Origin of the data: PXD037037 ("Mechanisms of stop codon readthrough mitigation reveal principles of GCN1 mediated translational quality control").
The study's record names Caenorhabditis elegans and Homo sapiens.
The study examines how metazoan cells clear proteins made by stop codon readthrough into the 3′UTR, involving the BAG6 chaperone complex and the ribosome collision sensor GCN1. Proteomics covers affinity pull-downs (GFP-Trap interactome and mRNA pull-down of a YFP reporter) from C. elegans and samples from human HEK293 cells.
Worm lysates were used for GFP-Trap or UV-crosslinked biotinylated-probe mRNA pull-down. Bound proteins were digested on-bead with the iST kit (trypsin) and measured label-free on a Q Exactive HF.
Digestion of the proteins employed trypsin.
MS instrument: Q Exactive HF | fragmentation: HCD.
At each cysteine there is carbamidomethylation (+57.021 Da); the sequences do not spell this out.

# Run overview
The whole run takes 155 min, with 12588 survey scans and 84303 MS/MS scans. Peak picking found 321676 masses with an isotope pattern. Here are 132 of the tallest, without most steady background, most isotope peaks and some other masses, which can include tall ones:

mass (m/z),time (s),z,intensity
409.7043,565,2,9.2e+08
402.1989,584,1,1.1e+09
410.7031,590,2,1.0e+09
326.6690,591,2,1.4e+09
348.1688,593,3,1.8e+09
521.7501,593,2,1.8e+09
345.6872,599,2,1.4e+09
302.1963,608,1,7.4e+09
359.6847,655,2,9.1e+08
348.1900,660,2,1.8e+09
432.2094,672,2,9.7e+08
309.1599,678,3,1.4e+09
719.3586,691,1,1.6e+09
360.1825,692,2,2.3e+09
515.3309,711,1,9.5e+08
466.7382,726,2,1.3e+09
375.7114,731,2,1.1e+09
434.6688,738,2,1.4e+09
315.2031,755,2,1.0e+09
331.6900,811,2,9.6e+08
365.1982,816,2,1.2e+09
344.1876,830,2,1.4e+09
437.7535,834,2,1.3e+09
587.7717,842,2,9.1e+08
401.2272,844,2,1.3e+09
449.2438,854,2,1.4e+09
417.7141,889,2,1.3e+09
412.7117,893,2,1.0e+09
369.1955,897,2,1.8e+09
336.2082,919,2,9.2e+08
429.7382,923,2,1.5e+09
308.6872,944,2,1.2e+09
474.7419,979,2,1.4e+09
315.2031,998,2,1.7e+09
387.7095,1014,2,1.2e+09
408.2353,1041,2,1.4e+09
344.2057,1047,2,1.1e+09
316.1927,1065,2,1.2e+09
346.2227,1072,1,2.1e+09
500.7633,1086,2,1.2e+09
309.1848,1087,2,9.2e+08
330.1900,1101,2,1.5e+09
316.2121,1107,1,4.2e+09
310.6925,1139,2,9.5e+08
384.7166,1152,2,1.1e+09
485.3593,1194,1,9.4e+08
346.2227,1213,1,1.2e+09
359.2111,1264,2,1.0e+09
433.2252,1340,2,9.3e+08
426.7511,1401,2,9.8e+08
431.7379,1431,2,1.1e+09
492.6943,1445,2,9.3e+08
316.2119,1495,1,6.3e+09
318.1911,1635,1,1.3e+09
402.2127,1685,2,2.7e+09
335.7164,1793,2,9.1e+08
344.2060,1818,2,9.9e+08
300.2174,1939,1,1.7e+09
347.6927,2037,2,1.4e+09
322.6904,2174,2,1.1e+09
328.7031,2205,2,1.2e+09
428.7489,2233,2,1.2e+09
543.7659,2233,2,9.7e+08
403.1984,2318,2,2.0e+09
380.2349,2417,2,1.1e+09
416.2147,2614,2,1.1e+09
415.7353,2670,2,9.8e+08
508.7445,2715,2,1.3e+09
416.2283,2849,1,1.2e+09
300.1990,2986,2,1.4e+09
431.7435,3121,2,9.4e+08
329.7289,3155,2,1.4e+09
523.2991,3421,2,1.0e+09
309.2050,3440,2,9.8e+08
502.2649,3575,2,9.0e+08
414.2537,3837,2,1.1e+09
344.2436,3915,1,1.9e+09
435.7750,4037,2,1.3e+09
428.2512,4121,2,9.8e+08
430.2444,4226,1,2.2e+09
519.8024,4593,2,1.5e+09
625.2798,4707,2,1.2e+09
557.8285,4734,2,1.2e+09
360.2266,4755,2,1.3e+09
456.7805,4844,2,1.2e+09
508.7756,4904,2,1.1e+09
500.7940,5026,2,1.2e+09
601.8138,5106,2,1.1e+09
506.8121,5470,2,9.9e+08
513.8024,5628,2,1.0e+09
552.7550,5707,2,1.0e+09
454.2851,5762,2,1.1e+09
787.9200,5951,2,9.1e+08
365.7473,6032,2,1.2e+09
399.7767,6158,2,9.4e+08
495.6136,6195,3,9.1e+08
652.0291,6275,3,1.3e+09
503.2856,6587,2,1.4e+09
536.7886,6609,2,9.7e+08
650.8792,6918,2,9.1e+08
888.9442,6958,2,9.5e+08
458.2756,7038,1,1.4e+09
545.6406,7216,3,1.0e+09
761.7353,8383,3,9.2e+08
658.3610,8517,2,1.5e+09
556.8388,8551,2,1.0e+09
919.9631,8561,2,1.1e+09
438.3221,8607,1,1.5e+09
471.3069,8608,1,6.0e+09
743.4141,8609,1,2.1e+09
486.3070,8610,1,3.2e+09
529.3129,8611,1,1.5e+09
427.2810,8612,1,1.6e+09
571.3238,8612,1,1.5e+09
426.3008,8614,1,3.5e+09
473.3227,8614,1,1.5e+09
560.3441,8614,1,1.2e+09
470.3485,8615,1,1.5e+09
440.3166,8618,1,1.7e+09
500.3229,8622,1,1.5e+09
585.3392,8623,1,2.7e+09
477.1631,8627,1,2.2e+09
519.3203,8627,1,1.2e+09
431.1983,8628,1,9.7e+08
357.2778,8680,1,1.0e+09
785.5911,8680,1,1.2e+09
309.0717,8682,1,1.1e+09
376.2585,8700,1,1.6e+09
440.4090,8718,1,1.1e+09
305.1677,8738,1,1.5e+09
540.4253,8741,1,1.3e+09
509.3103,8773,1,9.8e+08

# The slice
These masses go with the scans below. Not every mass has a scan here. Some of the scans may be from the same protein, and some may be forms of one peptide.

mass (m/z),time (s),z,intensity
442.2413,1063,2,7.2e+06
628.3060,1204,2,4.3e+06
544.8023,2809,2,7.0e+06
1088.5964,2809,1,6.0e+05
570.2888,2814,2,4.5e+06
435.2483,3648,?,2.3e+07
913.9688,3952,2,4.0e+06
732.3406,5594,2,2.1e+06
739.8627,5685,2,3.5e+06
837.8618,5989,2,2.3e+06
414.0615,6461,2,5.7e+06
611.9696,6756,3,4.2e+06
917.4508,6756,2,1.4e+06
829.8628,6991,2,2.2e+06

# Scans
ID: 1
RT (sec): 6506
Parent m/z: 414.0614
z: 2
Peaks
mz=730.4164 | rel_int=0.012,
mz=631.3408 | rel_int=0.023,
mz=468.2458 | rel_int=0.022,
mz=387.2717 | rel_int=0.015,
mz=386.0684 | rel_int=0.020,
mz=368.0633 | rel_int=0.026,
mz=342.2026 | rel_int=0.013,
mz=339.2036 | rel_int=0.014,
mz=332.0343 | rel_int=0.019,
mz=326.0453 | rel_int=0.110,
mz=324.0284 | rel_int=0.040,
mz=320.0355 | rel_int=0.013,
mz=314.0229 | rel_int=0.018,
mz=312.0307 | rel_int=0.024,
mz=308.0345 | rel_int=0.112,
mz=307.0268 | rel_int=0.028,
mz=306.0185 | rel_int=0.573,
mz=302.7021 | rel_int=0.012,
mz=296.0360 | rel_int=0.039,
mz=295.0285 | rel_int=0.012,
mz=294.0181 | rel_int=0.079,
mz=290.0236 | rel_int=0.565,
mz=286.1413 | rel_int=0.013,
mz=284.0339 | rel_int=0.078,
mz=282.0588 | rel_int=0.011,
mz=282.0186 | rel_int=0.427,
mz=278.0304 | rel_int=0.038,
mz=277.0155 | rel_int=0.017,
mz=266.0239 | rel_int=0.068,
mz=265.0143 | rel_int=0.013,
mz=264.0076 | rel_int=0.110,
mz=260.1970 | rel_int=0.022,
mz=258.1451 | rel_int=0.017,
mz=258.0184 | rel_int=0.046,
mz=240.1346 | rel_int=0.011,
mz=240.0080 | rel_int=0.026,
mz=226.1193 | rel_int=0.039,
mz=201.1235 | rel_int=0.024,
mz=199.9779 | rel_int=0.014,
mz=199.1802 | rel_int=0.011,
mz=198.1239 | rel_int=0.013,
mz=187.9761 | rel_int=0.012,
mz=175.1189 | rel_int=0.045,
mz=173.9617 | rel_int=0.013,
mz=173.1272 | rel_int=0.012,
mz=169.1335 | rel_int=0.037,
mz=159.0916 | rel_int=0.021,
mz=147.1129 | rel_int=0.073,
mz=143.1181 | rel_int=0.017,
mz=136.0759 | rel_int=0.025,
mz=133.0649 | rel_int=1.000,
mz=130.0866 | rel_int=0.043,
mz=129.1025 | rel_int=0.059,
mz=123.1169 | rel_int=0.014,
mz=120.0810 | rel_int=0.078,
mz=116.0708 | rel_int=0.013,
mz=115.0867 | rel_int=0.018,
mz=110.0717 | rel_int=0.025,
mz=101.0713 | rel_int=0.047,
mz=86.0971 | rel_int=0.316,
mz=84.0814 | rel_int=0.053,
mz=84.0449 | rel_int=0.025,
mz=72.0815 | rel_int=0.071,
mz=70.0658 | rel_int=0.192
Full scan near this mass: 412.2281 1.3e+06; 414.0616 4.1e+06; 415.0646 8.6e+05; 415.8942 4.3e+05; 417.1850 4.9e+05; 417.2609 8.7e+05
Explained peaks: -
Candidates, best first: unassigned

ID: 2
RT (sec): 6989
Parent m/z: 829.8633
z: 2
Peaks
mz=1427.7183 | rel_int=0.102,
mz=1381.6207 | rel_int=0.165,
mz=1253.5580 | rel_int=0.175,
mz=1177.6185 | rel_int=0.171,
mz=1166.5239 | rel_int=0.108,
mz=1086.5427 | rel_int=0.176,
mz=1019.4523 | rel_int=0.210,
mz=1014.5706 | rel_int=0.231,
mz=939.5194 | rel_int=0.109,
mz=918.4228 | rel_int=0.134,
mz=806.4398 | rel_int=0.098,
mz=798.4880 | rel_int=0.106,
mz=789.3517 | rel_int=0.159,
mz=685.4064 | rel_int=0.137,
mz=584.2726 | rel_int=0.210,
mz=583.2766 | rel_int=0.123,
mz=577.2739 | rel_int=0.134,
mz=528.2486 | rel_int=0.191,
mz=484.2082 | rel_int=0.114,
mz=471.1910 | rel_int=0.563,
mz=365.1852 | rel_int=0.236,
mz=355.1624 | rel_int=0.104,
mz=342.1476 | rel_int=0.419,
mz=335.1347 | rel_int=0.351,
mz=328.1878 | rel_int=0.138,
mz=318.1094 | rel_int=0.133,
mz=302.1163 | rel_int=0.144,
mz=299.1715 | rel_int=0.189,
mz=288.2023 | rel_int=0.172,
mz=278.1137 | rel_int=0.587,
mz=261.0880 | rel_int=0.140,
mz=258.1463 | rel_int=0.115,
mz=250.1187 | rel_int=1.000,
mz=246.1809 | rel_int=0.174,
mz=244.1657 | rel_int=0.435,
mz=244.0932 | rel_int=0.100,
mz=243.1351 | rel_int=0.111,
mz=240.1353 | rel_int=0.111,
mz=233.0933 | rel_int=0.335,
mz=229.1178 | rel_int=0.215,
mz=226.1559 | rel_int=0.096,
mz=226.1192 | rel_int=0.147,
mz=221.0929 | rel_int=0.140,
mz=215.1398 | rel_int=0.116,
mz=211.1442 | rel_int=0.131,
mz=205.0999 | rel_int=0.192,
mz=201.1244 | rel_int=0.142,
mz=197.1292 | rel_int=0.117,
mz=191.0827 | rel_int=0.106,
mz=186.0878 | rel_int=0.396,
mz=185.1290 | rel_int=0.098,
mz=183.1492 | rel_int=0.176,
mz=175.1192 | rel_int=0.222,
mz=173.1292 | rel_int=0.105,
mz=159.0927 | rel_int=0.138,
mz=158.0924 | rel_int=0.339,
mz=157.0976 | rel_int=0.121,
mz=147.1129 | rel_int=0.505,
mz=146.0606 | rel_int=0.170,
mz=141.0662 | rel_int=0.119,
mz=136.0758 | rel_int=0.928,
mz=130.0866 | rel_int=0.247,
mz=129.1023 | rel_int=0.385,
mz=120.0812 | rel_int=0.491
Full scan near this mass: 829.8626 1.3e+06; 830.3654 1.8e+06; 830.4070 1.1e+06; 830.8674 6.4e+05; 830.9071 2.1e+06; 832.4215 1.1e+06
Explained peaks: y(1) (147.1129), y(3) (365.1852), y(4) (528.2486), y(8) (1019.4523), y(9) (1166.5239), y(10) (1253.5580), y(12) (1381.6207), b(2) (278.1137), b(3) (335.1347), y(1)-H2O (129.1023), y(1)-NH3 (130.0866), b(2)-NH3 (261.0880), b(3)-NH3 (318.1094), a(2) (250.1187), imm F (120.0812), imm Y (136.0758)
Candidates, best first:
1. NYGASFTENFYSMK: confident, 99%

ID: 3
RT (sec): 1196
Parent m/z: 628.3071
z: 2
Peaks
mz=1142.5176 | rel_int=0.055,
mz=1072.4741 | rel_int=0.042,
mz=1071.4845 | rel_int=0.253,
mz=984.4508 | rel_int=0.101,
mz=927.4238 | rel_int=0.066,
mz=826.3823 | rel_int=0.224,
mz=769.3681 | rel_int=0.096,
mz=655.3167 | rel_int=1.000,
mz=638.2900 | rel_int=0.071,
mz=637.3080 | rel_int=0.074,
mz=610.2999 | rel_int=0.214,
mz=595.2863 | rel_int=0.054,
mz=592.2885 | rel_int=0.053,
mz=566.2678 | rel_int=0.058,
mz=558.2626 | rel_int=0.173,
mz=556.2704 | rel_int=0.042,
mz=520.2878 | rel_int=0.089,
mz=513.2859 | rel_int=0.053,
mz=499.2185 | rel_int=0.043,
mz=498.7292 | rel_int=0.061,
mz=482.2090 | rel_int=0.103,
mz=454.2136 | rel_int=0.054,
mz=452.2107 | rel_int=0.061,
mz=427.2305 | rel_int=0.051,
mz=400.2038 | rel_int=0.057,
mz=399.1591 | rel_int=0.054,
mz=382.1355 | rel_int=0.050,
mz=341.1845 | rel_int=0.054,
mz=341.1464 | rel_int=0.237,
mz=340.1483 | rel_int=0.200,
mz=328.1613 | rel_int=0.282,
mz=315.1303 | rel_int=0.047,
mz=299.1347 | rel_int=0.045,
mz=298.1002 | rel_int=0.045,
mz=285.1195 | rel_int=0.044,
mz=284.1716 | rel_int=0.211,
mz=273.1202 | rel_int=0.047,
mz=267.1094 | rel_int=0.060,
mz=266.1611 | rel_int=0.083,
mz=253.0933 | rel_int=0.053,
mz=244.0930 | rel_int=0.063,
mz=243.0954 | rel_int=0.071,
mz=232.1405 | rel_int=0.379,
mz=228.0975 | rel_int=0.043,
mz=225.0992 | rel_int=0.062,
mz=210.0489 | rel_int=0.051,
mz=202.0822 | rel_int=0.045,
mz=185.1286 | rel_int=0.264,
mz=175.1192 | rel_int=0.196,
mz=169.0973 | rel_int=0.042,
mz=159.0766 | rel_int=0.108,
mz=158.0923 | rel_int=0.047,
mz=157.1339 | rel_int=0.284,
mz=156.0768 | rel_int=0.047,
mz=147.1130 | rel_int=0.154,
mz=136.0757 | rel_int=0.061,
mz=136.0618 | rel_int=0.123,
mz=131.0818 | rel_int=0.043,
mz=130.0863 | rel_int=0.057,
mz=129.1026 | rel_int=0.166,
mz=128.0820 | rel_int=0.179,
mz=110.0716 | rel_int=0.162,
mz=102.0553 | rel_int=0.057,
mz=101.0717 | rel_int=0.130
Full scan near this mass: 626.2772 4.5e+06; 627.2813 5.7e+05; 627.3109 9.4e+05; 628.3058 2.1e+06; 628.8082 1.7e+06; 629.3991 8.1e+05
Explained peaks: y(1) (175.1192), y(2) (232.1405), y(5) (558.2626), y(6) (655.3167), y(6)++ (328.1613), y(7) (769.3681), y(8) (826.3823), y(9) (927.4238), y(10) (984.4508), y(11) (1071.4845), y(12) (1142.5176), b(2) (185.1286), y(1)-NH3 (158.0923), y(6)-H2O (637.3080), y(6)-NH3 (638.2900), a(2) (157.1339), AS-CO internal (131.0818), AS internal (159.0766), TGN internal (273.1202)
Candidates, best first:
1. IASGTGNPPNDGR: confident, 99%

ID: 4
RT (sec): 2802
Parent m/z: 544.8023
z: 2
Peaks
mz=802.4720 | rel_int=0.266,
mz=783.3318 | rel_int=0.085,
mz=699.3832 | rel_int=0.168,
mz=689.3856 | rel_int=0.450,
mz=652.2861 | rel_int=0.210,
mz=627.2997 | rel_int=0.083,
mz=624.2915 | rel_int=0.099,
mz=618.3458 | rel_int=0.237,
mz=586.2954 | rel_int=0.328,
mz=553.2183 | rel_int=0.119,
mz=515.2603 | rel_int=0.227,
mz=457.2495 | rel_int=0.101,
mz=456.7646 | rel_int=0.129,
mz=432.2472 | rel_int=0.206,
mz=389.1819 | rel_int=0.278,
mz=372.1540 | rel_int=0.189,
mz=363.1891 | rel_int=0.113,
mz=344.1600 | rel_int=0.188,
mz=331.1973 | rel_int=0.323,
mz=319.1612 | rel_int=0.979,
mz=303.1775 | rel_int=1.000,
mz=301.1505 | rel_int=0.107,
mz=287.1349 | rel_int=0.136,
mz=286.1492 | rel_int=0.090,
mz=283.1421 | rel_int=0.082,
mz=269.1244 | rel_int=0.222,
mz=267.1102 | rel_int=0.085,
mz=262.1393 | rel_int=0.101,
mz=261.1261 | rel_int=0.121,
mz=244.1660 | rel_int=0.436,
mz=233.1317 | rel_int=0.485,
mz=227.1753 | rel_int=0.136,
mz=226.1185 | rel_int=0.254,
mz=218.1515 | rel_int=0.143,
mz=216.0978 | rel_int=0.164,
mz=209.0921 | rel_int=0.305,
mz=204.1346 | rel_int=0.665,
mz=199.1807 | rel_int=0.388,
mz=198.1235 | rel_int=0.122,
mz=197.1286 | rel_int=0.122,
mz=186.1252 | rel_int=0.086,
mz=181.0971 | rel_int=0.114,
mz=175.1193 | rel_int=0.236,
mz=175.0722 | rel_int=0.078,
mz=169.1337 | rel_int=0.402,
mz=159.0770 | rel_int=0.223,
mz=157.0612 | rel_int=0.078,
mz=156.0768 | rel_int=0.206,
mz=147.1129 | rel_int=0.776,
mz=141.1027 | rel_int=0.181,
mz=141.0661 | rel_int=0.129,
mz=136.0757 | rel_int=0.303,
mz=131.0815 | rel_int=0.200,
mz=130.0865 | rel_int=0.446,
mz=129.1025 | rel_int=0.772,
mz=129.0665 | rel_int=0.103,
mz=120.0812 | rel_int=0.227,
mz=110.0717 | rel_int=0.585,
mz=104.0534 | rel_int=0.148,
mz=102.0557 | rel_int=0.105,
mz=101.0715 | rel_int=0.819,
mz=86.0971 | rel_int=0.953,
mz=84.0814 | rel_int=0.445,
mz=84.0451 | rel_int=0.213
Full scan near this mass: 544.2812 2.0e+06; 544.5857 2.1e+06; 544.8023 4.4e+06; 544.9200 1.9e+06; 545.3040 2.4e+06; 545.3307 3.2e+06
Explained peaks: y(1) (147.1129), y(2) (244.1660), y(3) (331.1973), y(6) (618.3458), y(7) (689.3856), y(8) (802.4720), b(2) (159.0770), b(3) (287.1349), y(1)-H2O (129.1025), y(1)-NH3 (130.0865), y(9)-H2O++ (456.7646), y(9)-NH3++ (457.2495), b(2)-H2O (141.0661), b(3)-H2O (269.1244), a(2) (131.0815), imm Q-NH3 (84.0451), imm K-NH3 (84.0814), imm L/I (86.0971), imm Q (101.0715)
Candidates, best first:
1. ASQLASSISPK: confident, 99%

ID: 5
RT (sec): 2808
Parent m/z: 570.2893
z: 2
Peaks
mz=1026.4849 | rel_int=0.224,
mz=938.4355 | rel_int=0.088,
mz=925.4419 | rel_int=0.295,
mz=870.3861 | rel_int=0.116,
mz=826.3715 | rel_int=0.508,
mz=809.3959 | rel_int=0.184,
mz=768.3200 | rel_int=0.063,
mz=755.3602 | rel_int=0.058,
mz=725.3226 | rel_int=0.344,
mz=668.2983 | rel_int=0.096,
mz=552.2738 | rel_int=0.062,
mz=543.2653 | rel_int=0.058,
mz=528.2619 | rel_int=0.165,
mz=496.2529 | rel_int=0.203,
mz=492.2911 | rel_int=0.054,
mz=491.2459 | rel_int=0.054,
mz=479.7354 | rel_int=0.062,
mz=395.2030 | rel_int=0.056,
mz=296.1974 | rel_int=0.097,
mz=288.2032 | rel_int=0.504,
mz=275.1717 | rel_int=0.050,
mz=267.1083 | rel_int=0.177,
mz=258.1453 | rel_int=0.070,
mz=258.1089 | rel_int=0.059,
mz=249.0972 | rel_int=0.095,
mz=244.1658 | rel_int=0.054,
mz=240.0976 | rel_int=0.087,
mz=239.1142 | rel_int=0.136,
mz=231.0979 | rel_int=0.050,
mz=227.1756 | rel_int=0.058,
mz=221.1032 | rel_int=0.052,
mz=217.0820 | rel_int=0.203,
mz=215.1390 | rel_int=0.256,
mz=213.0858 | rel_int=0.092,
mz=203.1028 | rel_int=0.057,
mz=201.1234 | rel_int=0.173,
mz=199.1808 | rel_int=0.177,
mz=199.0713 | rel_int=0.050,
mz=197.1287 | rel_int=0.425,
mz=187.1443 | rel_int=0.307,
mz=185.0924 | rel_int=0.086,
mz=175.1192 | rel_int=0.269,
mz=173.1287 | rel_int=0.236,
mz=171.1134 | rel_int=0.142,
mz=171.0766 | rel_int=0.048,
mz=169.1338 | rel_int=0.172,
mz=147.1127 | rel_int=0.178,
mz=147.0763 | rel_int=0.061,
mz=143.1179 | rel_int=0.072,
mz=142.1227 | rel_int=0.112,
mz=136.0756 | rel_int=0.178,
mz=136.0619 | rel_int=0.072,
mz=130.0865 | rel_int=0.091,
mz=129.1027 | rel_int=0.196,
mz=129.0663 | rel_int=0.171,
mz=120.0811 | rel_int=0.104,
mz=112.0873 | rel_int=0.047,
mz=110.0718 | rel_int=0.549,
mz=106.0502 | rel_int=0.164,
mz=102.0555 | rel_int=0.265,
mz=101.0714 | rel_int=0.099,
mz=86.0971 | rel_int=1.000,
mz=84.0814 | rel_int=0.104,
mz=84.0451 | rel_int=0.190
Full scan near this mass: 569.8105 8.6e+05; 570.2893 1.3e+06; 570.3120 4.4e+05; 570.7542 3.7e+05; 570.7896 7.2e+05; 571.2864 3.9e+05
Explained peaks: y(1) (175.1192), y(3) (395.2030), y(4) (496.2529), y(6) (668.2983), y(7) (725.3226), y(8) (826.3715), y(9) (925.4419), y(10) (1026.4849), b(2) (215.1390), b(2)-H2O (197.1287), b(3)-H2O (296.1974), a(2) (187.1443), TV-CO internal (173.1287), DT-H2O internal (199.0713), TV internal (201.1234), DT internal (217.0820), VTG internal (258.1453), imm L/I (86.0971), imm R-NH3 (112.0873), imm Y (136.0756)
Candidates, best first:
1. ITVTGGDTYGR: confident, 99%

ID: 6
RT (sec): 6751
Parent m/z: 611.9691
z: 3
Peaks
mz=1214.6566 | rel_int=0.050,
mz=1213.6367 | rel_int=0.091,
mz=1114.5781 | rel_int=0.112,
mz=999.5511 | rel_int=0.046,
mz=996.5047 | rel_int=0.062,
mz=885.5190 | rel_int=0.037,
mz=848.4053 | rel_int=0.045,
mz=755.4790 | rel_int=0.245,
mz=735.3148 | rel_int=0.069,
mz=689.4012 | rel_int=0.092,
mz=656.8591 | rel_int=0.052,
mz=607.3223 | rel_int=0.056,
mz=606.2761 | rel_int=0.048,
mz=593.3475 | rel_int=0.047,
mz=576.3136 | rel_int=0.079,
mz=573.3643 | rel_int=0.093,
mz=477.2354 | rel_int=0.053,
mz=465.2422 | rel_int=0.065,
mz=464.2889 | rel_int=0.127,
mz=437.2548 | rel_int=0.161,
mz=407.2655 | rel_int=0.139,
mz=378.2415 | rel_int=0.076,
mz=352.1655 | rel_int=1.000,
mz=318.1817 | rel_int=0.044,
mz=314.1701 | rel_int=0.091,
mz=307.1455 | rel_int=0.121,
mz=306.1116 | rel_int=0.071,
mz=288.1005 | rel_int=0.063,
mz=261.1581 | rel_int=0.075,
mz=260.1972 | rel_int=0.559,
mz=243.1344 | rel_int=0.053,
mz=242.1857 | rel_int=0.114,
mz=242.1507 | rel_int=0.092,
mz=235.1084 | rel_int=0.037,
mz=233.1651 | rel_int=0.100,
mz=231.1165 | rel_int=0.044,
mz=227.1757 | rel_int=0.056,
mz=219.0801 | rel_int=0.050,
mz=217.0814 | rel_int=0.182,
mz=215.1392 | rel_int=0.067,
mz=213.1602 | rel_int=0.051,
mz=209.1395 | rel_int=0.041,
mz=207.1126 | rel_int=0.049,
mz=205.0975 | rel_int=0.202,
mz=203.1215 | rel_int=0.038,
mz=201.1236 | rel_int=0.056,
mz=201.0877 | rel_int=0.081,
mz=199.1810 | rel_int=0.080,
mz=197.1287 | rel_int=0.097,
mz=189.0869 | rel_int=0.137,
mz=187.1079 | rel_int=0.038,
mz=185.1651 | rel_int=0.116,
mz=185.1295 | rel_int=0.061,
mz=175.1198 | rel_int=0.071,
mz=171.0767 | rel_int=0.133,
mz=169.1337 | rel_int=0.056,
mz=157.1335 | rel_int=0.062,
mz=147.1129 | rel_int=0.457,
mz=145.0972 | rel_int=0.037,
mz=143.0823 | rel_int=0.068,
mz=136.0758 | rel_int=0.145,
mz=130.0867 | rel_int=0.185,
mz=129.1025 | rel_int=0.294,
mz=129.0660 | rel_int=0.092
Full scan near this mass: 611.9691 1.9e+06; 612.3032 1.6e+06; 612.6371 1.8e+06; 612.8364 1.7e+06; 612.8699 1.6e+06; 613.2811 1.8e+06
Explained peaks: y(1) (147.1129), y(2) (260.1972), y(6) (755.4790), y(6)++ (378.2415), y(8) (999.5511), y(9) (1114.5781), y(10) (1213.6367), y(10)++ (607.3223), y(11)++ (656.8591), b(2) (217.0814), y(1)-H2O (129.1025), y(1)-NH3 (130.0867), y(2)-H2O (242.1857), a(2) (189.0869), SSM-H2O internal (288.1005), SSM internal (306.1116), VVD internal (314.1701)
Candidates, best first:
1. TDSSMVVDEDPLRELK: confident, 99%

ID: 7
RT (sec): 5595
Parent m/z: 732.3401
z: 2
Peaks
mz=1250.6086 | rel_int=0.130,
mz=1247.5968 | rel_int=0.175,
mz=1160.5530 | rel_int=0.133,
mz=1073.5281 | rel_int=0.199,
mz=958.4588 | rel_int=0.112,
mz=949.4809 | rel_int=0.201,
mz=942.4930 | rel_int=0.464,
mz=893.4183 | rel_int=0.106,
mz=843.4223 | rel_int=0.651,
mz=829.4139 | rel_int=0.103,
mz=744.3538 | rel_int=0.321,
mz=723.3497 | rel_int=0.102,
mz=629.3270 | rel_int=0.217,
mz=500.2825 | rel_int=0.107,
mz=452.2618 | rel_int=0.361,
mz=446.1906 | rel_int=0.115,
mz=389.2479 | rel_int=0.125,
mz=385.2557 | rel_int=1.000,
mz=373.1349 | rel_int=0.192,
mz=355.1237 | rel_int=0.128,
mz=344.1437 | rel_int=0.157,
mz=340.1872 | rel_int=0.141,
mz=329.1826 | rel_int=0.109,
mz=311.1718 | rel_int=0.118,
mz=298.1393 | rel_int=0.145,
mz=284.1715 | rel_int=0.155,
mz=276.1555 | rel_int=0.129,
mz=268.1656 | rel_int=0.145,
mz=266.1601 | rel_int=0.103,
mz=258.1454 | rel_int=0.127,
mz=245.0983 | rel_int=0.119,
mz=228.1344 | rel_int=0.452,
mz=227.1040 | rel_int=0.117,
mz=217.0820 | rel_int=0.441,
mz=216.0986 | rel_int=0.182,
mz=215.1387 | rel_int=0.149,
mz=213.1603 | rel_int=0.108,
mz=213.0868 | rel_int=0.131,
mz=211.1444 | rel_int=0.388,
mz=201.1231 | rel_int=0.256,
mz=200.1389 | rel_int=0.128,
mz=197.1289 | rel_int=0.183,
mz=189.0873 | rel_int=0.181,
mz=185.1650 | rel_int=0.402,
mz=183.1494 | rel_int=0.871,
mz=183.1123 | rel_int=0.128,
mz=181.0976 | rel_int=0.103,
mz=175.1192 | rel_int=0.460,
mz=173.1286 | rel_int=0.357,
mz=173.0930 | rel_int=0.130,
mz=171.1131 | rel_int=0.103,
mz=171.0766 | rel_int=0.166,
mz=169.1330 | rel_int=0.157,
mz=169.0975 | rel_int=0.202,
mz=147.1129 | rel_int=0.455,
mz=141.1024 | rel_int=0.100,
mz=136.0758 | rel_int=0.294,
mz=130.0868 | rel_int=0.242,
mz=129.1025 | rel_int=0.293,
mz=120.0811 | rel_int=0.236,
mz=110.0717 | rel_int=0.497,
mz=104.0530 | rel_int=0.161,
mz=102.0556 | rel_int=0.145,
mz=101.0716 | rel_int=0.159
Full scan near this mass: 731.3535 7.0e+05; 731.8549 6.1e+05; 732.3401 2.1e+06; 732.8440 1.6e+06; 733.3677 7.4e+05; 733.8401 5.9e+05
Relative to scan 6, this peptide measures about 370.22 Da lighter. The peaks in common include that scan's b(2). Shifted by that mass: that scan's y(6) to 385.2557 (y(3) here), y(8) to 629.3270 (y(5) here), y(9) to 744.3538 (y(6) here), y(10) to 843.4223 (y(7) here).
Explained peaks: y(1) (175.1192), y(3) (385.2557), y(4) (500.2825), y(5) (629.3270), y(6) (744.3538), y(7) (843.4223), y(8) (942.4930), y(9) (1073.5281), y(10) (1160.5530), y(11) (1247.5968), b(2) (217.0820), b(4)-H2O (373.1349), a(2) (189.0873), VDE internal (344.1437), imm E (102.0556), imm M (104.0530)
Candidates, best first:
1. TDSSMVVDEDPLR: confident, 99%

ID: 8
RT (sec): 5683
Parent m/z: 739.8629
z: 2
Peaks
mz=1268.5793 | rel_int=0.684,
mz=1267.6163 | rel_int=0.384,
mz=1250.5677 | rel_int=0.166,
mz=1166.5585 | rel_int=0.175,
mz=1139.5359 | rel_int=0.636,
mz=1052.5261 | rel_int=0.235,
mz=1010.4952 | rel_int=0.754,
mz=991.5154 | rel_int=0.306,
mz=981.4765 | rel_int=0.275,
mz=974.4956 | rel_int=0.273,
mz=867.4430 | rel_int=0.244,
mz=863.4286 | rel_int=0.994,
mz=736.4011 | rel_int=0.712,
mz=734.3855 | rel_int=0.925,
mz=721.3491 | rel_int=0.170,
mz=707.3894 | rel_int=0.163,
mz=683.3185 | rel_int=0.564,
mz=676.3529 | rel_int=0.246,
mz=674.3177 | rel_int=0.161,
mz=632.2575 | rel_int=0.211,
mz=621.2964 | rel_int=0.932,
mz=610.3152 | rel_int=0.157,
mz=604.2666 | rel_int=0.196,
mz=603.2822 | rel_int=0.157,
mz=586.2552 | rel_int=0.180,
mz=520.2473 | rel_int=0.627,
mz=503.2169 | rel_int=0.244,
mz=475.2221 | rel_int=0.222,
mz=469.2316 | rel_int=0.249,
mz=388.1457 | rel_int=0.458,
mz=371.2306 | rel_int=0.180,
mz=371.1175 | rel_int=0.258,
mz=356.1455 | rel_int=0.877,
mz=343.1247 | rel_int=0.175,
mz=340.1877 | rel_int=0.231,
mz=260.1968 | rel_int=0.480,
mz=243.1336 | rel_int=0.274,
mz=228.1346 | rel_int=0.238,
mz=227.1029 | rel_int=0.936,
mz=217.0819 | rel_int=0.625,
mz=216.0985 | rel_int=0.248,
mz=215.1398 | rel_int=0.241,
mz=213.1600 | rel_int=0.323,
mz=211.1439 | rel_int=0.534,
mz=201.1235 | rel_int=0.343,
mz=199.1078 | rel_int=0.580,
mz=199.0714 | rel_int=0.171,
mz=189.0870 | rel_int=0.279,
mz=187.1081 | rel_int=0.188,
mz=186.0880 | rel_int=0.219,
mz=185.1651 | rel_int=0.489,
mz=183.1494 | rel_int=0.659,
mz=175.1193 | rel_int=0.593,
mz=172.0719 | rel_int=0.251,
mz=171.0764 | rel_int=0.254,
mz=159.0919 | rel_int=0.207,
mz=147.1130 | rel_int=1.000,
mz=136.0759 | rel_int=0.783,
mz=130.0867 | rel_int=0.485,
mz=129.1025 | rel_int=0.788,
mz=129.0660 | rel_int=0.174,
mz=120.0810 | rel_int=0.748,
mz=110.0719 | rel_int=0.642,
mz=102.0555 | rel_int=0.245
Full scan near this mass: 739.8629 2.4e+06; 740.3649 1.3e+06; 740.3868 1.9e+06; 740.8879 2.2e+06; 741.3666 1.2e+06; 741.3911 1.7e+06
Explained peaks: y(1) (175.1193), y(5) (520.2473), y(6) (621.2964), y(7) (734.3855), y(8) (863.4286), y(9) (1010.4952), y(10) (1139.5359), y(11) (1268.5793), y(12)++ (683.3185), b(2) (211.1439), b(3) (340.1877), b(4) (469.2316), y(5)-NH3 (503.2169), y(6)-H2O (603.2822), y(6)-NH3 (604.2666), y(11)-H2O (1250.5677), y(12)-H2O++ (674.3177), a(2) (183.1494), PEE internal (356.1455), PEEFE internal (632.2575), imm E (102.0555), imm F (120.0810)
Candidates, best first:
1. LPEEFELTGSSNR: confident, 99%

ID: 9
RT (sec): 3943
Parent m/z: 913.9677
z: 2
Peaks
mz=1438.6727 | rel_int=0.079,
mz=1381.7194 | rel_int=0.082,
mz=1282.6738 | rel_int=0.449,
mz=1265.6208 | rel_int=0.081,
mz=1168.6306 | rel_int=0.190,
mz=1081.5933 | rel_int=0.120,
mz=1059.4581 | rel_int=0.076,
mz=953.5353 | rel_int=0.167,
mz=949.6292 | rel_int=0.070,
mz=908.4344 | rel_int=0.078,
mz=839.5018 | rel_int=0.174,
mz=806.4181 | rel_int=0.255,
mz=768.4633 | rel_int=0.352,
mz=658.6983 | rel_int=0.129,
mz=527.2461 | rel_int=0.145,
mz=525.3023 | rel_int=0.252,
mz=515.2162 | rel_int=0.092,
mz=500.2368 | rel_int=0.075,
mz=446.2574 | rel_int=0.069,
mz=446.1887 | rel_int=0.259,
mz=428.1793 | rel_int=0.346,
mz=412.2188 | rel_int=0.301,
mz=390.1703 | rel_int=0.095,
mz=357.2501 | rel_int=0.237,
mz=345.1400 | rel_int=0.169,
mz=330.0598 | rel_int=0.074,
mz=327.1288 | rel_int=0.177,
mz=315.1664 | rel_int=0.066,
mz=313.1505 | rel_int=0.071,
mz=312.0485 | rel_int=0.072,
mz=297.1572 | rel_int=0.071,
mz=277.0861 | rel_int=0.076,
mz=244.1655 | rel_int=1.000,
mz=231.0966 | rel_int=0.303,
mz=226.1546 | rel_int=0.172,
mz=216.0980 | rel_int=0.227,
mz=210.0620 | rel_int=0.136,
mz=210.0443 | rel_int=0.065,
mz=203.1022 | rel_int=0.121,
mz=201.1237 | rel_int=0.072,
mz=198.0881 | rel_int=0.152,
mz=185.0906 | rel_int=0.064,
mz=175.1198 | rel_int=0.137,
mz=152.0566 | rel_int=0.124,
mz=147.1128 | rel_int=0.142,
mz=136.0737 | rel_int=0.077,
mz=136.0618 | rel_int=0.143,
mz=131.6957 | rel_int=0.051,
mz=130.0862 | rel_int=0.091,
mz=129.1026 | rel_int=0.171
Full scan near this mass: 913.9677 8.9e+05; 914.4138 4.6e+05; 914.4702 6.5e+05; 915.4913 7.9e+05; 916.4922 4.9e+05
Explained peaks: y(1) (147.1128), y(2) (244.1655), y(3) (357.2501), y(7) (768.4633), y(8) (839.5018), y(9) (953.5353), y(10) (1081.5933), y(11) (1168.6306), y(12) (1282.6738), y(13) (1381.7194), b(2) (231.0966), b(3) (345.1400), b(4) (446.1887), b(10) (1059.4581), y(1)-H2O (129.1026), y(1)-NH3 (130.0862), y(2)-H2O (226.1546), b(3)-H2O (327.1288), b(4)-H2O (428.1793), b(5)-H2O (527.2461), a(2) (203.1022), PS internal (185.0906), NT-H2O internal (198.0881), TV internal (201.1237), NT internal (216.0980), NTV-H2O internal (297.1572), PSQ internal (313.1505), NTV internal (315.1664), PSQV internal (412.2188), PSQVI internal (525.3023)
Candidates, best first:
1. TENTVNSQNAPSQVIPK: confident, 99%

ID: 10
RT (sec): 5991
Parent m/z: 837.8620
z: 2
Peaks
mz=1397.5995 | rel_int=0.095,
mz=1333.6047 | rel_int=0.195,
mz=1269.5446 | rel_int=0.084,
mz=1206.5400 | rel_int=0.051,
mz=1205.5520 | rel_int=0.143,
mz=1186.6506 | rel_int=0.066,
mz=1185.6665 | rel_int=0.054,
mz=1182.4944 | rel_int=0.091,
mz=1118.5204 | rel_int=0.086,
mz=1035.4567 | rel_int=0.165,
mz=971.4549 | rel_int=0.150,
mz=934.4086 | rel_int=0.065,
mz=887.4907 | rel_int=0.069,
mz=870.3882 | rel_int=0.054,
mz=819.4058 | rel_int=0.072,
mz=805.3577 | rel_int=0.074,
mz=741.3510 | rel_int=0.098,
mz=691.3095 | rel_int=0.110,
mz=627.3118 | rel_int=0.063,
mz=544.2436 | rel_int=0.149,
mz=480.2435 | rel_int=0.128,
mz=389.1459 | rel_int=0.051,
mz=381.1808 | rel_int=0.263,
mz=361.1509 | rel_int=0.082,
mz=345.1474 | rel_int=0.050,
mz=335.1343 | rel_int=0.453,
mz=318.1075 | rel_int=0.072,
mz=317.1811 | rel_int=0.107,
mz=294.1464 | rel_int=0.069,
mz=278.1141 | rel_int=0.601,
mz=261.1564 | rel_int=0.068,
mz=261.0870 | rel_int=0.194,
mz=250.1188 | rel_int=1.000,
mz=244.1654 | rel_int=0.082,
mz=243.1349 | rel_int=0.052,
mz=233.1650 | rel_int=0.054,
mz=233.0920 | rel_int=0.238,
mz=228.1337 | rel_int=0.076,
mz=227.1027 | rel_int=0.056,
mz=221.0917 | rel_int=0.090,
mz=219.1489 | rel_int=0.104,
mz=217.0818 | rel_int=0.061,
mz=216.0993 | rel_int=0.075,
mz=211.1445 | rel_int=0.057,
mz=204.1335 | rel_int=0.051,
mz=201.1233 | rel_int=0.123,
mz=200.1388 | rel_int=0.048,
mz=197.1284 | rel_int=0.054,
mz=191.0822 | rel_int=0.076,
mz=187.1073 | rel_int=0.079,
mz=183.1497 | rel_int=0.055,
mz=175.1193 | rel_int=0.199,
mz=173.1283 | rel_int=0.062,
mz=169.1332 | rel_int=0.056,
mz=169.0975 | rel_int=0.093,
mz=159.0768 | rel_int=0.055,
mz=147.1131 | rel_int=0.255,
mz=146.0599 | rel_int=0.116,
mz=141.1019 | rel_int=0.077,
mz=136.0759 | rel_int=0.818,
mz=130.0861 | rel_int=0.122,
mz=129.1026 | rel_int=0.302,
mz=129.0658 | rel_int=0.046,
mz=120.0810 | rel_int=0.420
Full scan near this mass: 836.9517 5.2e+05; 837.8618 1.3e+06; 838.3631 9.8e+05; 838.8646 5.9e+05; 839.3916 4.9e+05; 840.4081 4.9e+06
Against scan 2, this peptide measures about 16.00 Da heavier. Recurring here: that scan's b(2), b(3) and y(1). Shifted by that mass: that scan's y(3) to 381.1808, y(4) to 544.2436, y(8) to 1035.4567, y(10) to 1269.5446, y(12) to 1397.5995.
Explained peaks: y(1) (147.1131), y(2) (294.1464), y(3) (381.1808), y(4) (544.2436), y(5) (691.3095), y(6) (805.3577), y(7) (934.4086), y(8) (1035.4567), y(9) (1182.4944), y(10) (1269.5446), y(12) (1397.5995), b(2) (278.1141), b(3) (335.1343), y(1)-H2O (129.1026), y(1)-NH3 (130.0861), y(3)-CH4SO (317.1811), y(4)-CH4SO (480.2435), y(5)-CH4SO (627.3118), y(9)-CH4SO (1118.5204), y(10)-CH4SO (1205.5520), y(12)-CH4SO (1333.6047), b(2)-NH3 (261.0870), b(3)-NH3 (318.1075), b(4)-NH3 (389.1459), a(2) (250.1188), GA internal (129.0658), AS internal (159.0768), GAS internal (216.0993), YG internal (221.0917), imm F (120.0810), imm Y (136.0759)
Candidates, best first:
1. NYGASFTENFYSM[Oxidation]K: confident, 99%

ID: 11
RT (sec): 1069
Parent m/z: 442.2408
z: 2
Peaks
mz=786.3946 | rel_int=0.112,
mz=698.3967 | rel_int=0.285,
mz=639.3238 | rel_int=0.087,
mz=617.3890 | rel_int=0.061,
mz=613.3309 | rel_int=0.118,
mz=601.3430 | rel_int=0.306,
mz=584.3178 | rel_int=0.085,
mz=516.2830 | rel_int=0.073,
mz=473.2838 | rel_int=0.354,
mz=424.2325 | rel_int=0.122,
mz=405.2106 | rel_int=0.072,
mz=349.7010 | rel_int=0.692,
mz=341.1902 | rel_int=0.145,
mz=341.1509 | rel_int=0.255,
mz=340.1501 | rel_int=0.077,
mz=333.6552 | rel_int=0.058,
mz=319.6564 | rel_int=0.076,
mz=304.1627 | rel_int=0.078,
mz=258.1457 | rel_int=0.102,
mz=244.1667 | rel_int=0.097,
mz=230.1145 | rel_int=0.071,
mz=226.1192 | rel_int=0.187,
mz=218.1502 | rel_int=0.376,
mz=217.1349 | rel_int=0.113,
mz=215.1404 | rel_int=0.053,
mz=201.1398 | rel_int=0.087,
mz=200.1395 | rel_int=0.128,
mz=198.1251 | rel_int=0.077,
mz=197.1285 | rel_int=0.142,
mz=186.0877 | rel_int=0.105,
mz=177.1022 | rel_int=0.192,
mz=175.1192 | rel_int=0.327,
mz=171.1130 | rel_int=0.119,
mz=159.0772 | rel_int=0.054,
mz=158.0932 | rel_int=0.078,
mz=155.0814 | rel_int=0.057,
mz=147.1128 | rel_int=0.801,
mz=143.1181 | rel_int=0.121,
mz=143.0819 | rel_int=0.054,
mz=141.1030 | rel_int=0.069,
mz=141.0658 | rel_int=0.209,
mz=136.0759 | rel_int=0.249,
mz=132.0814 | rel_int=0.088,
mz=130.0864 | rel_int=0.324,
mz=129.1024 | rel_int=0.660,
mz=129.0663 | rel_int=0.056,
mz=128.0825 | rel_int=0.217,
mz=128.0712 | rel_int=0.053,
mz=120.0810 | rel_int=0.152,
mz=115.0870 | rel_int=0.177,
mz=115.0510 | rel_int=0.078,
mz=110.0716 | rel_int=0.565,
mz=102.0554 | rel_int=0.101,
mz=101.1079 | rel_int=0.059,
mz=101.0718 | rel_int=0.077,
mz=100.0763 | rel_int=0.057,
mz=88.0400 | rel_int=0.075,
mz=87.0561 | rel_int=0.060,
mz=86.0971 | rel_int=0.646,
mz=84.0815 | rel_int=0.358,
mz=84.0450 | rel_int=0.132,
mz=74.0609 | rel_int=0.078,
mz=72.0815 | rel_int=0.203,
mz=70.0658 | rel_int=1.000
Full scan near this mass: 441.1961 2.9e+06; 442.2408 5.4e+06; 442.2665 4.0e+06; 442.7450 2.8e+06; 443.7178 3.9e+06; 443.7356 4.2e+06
Explained peaks: y(1) (175.1192), y(4) (473.2838), y(5) (601.3430), y(6) (698.3967), y(6)++ (349.7010), b(2) (115.0510), b(3) (186.0877), y(5)-NH3 (584.3178), y(6)-NH3++ (341.1902), a(2) (87.0561), a(3) (158.0932), GAP internal (226.1192), imm P (70.0658), imm Q-NH3 (84.0450), imm L/I (86.0971), imm Q (101.0718)
Candidates, best first:
1. GGAPQGQLR: likely, 75%
2. another sequence or form: unlikely, 25%

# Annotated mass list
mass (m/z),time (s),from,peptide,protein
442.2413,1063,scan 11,GGAPQGQLR (uncertain),"Delta(24)-sterol reductase (Q9XVZ2), if the peptide is right"
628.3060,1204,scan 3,IASGTGNPPNDGR,prx-12
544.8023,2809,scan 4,ASQLASSISPK,prx-12
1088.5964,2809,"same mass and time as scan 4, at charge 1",ASQLASSISPK,prx-12
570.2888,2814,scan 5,ITVTGGDTYGR,mff-2
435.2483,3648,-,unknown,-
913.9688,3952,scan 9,TENTVNSQNAPSQVIPK,NADH dehydrogenase [ubiquinone] 1 alpha subcomplex subunit 1 (Q336L1)
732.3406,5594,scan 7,TDSSMVVDEDPLR,mff-2
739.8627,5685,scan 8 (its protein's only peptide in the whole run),LPEEFELTGSSNR,evl-14 (rests on one peptide)
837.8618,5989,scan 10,NYGASFTENFYSM[Oxidation]K,prx-12
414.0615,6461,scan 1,unknown,-
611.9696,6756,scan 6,TDSSMVVDEDPLRELK,mff-2
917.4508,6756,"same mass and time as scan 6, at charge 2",TDSSMVVDEDPLRELK,mff-2
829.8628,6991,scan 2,NYGASFTENFYSMK,prx-12

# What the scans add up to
- Scans 2, 3, 4 and 10: 3 peptides of Peroxisome assembly protein 12 (prx-12, Q19189). These scans cover residues 7-17, 82-95 and 97-109 of its 359 residues.
- Scans 5, 6 and 7: 3 peptides of Mitochondrial fission factor (mff-2, P91344). These scans cover residues 40-50 and 98-113 of its 161 residues.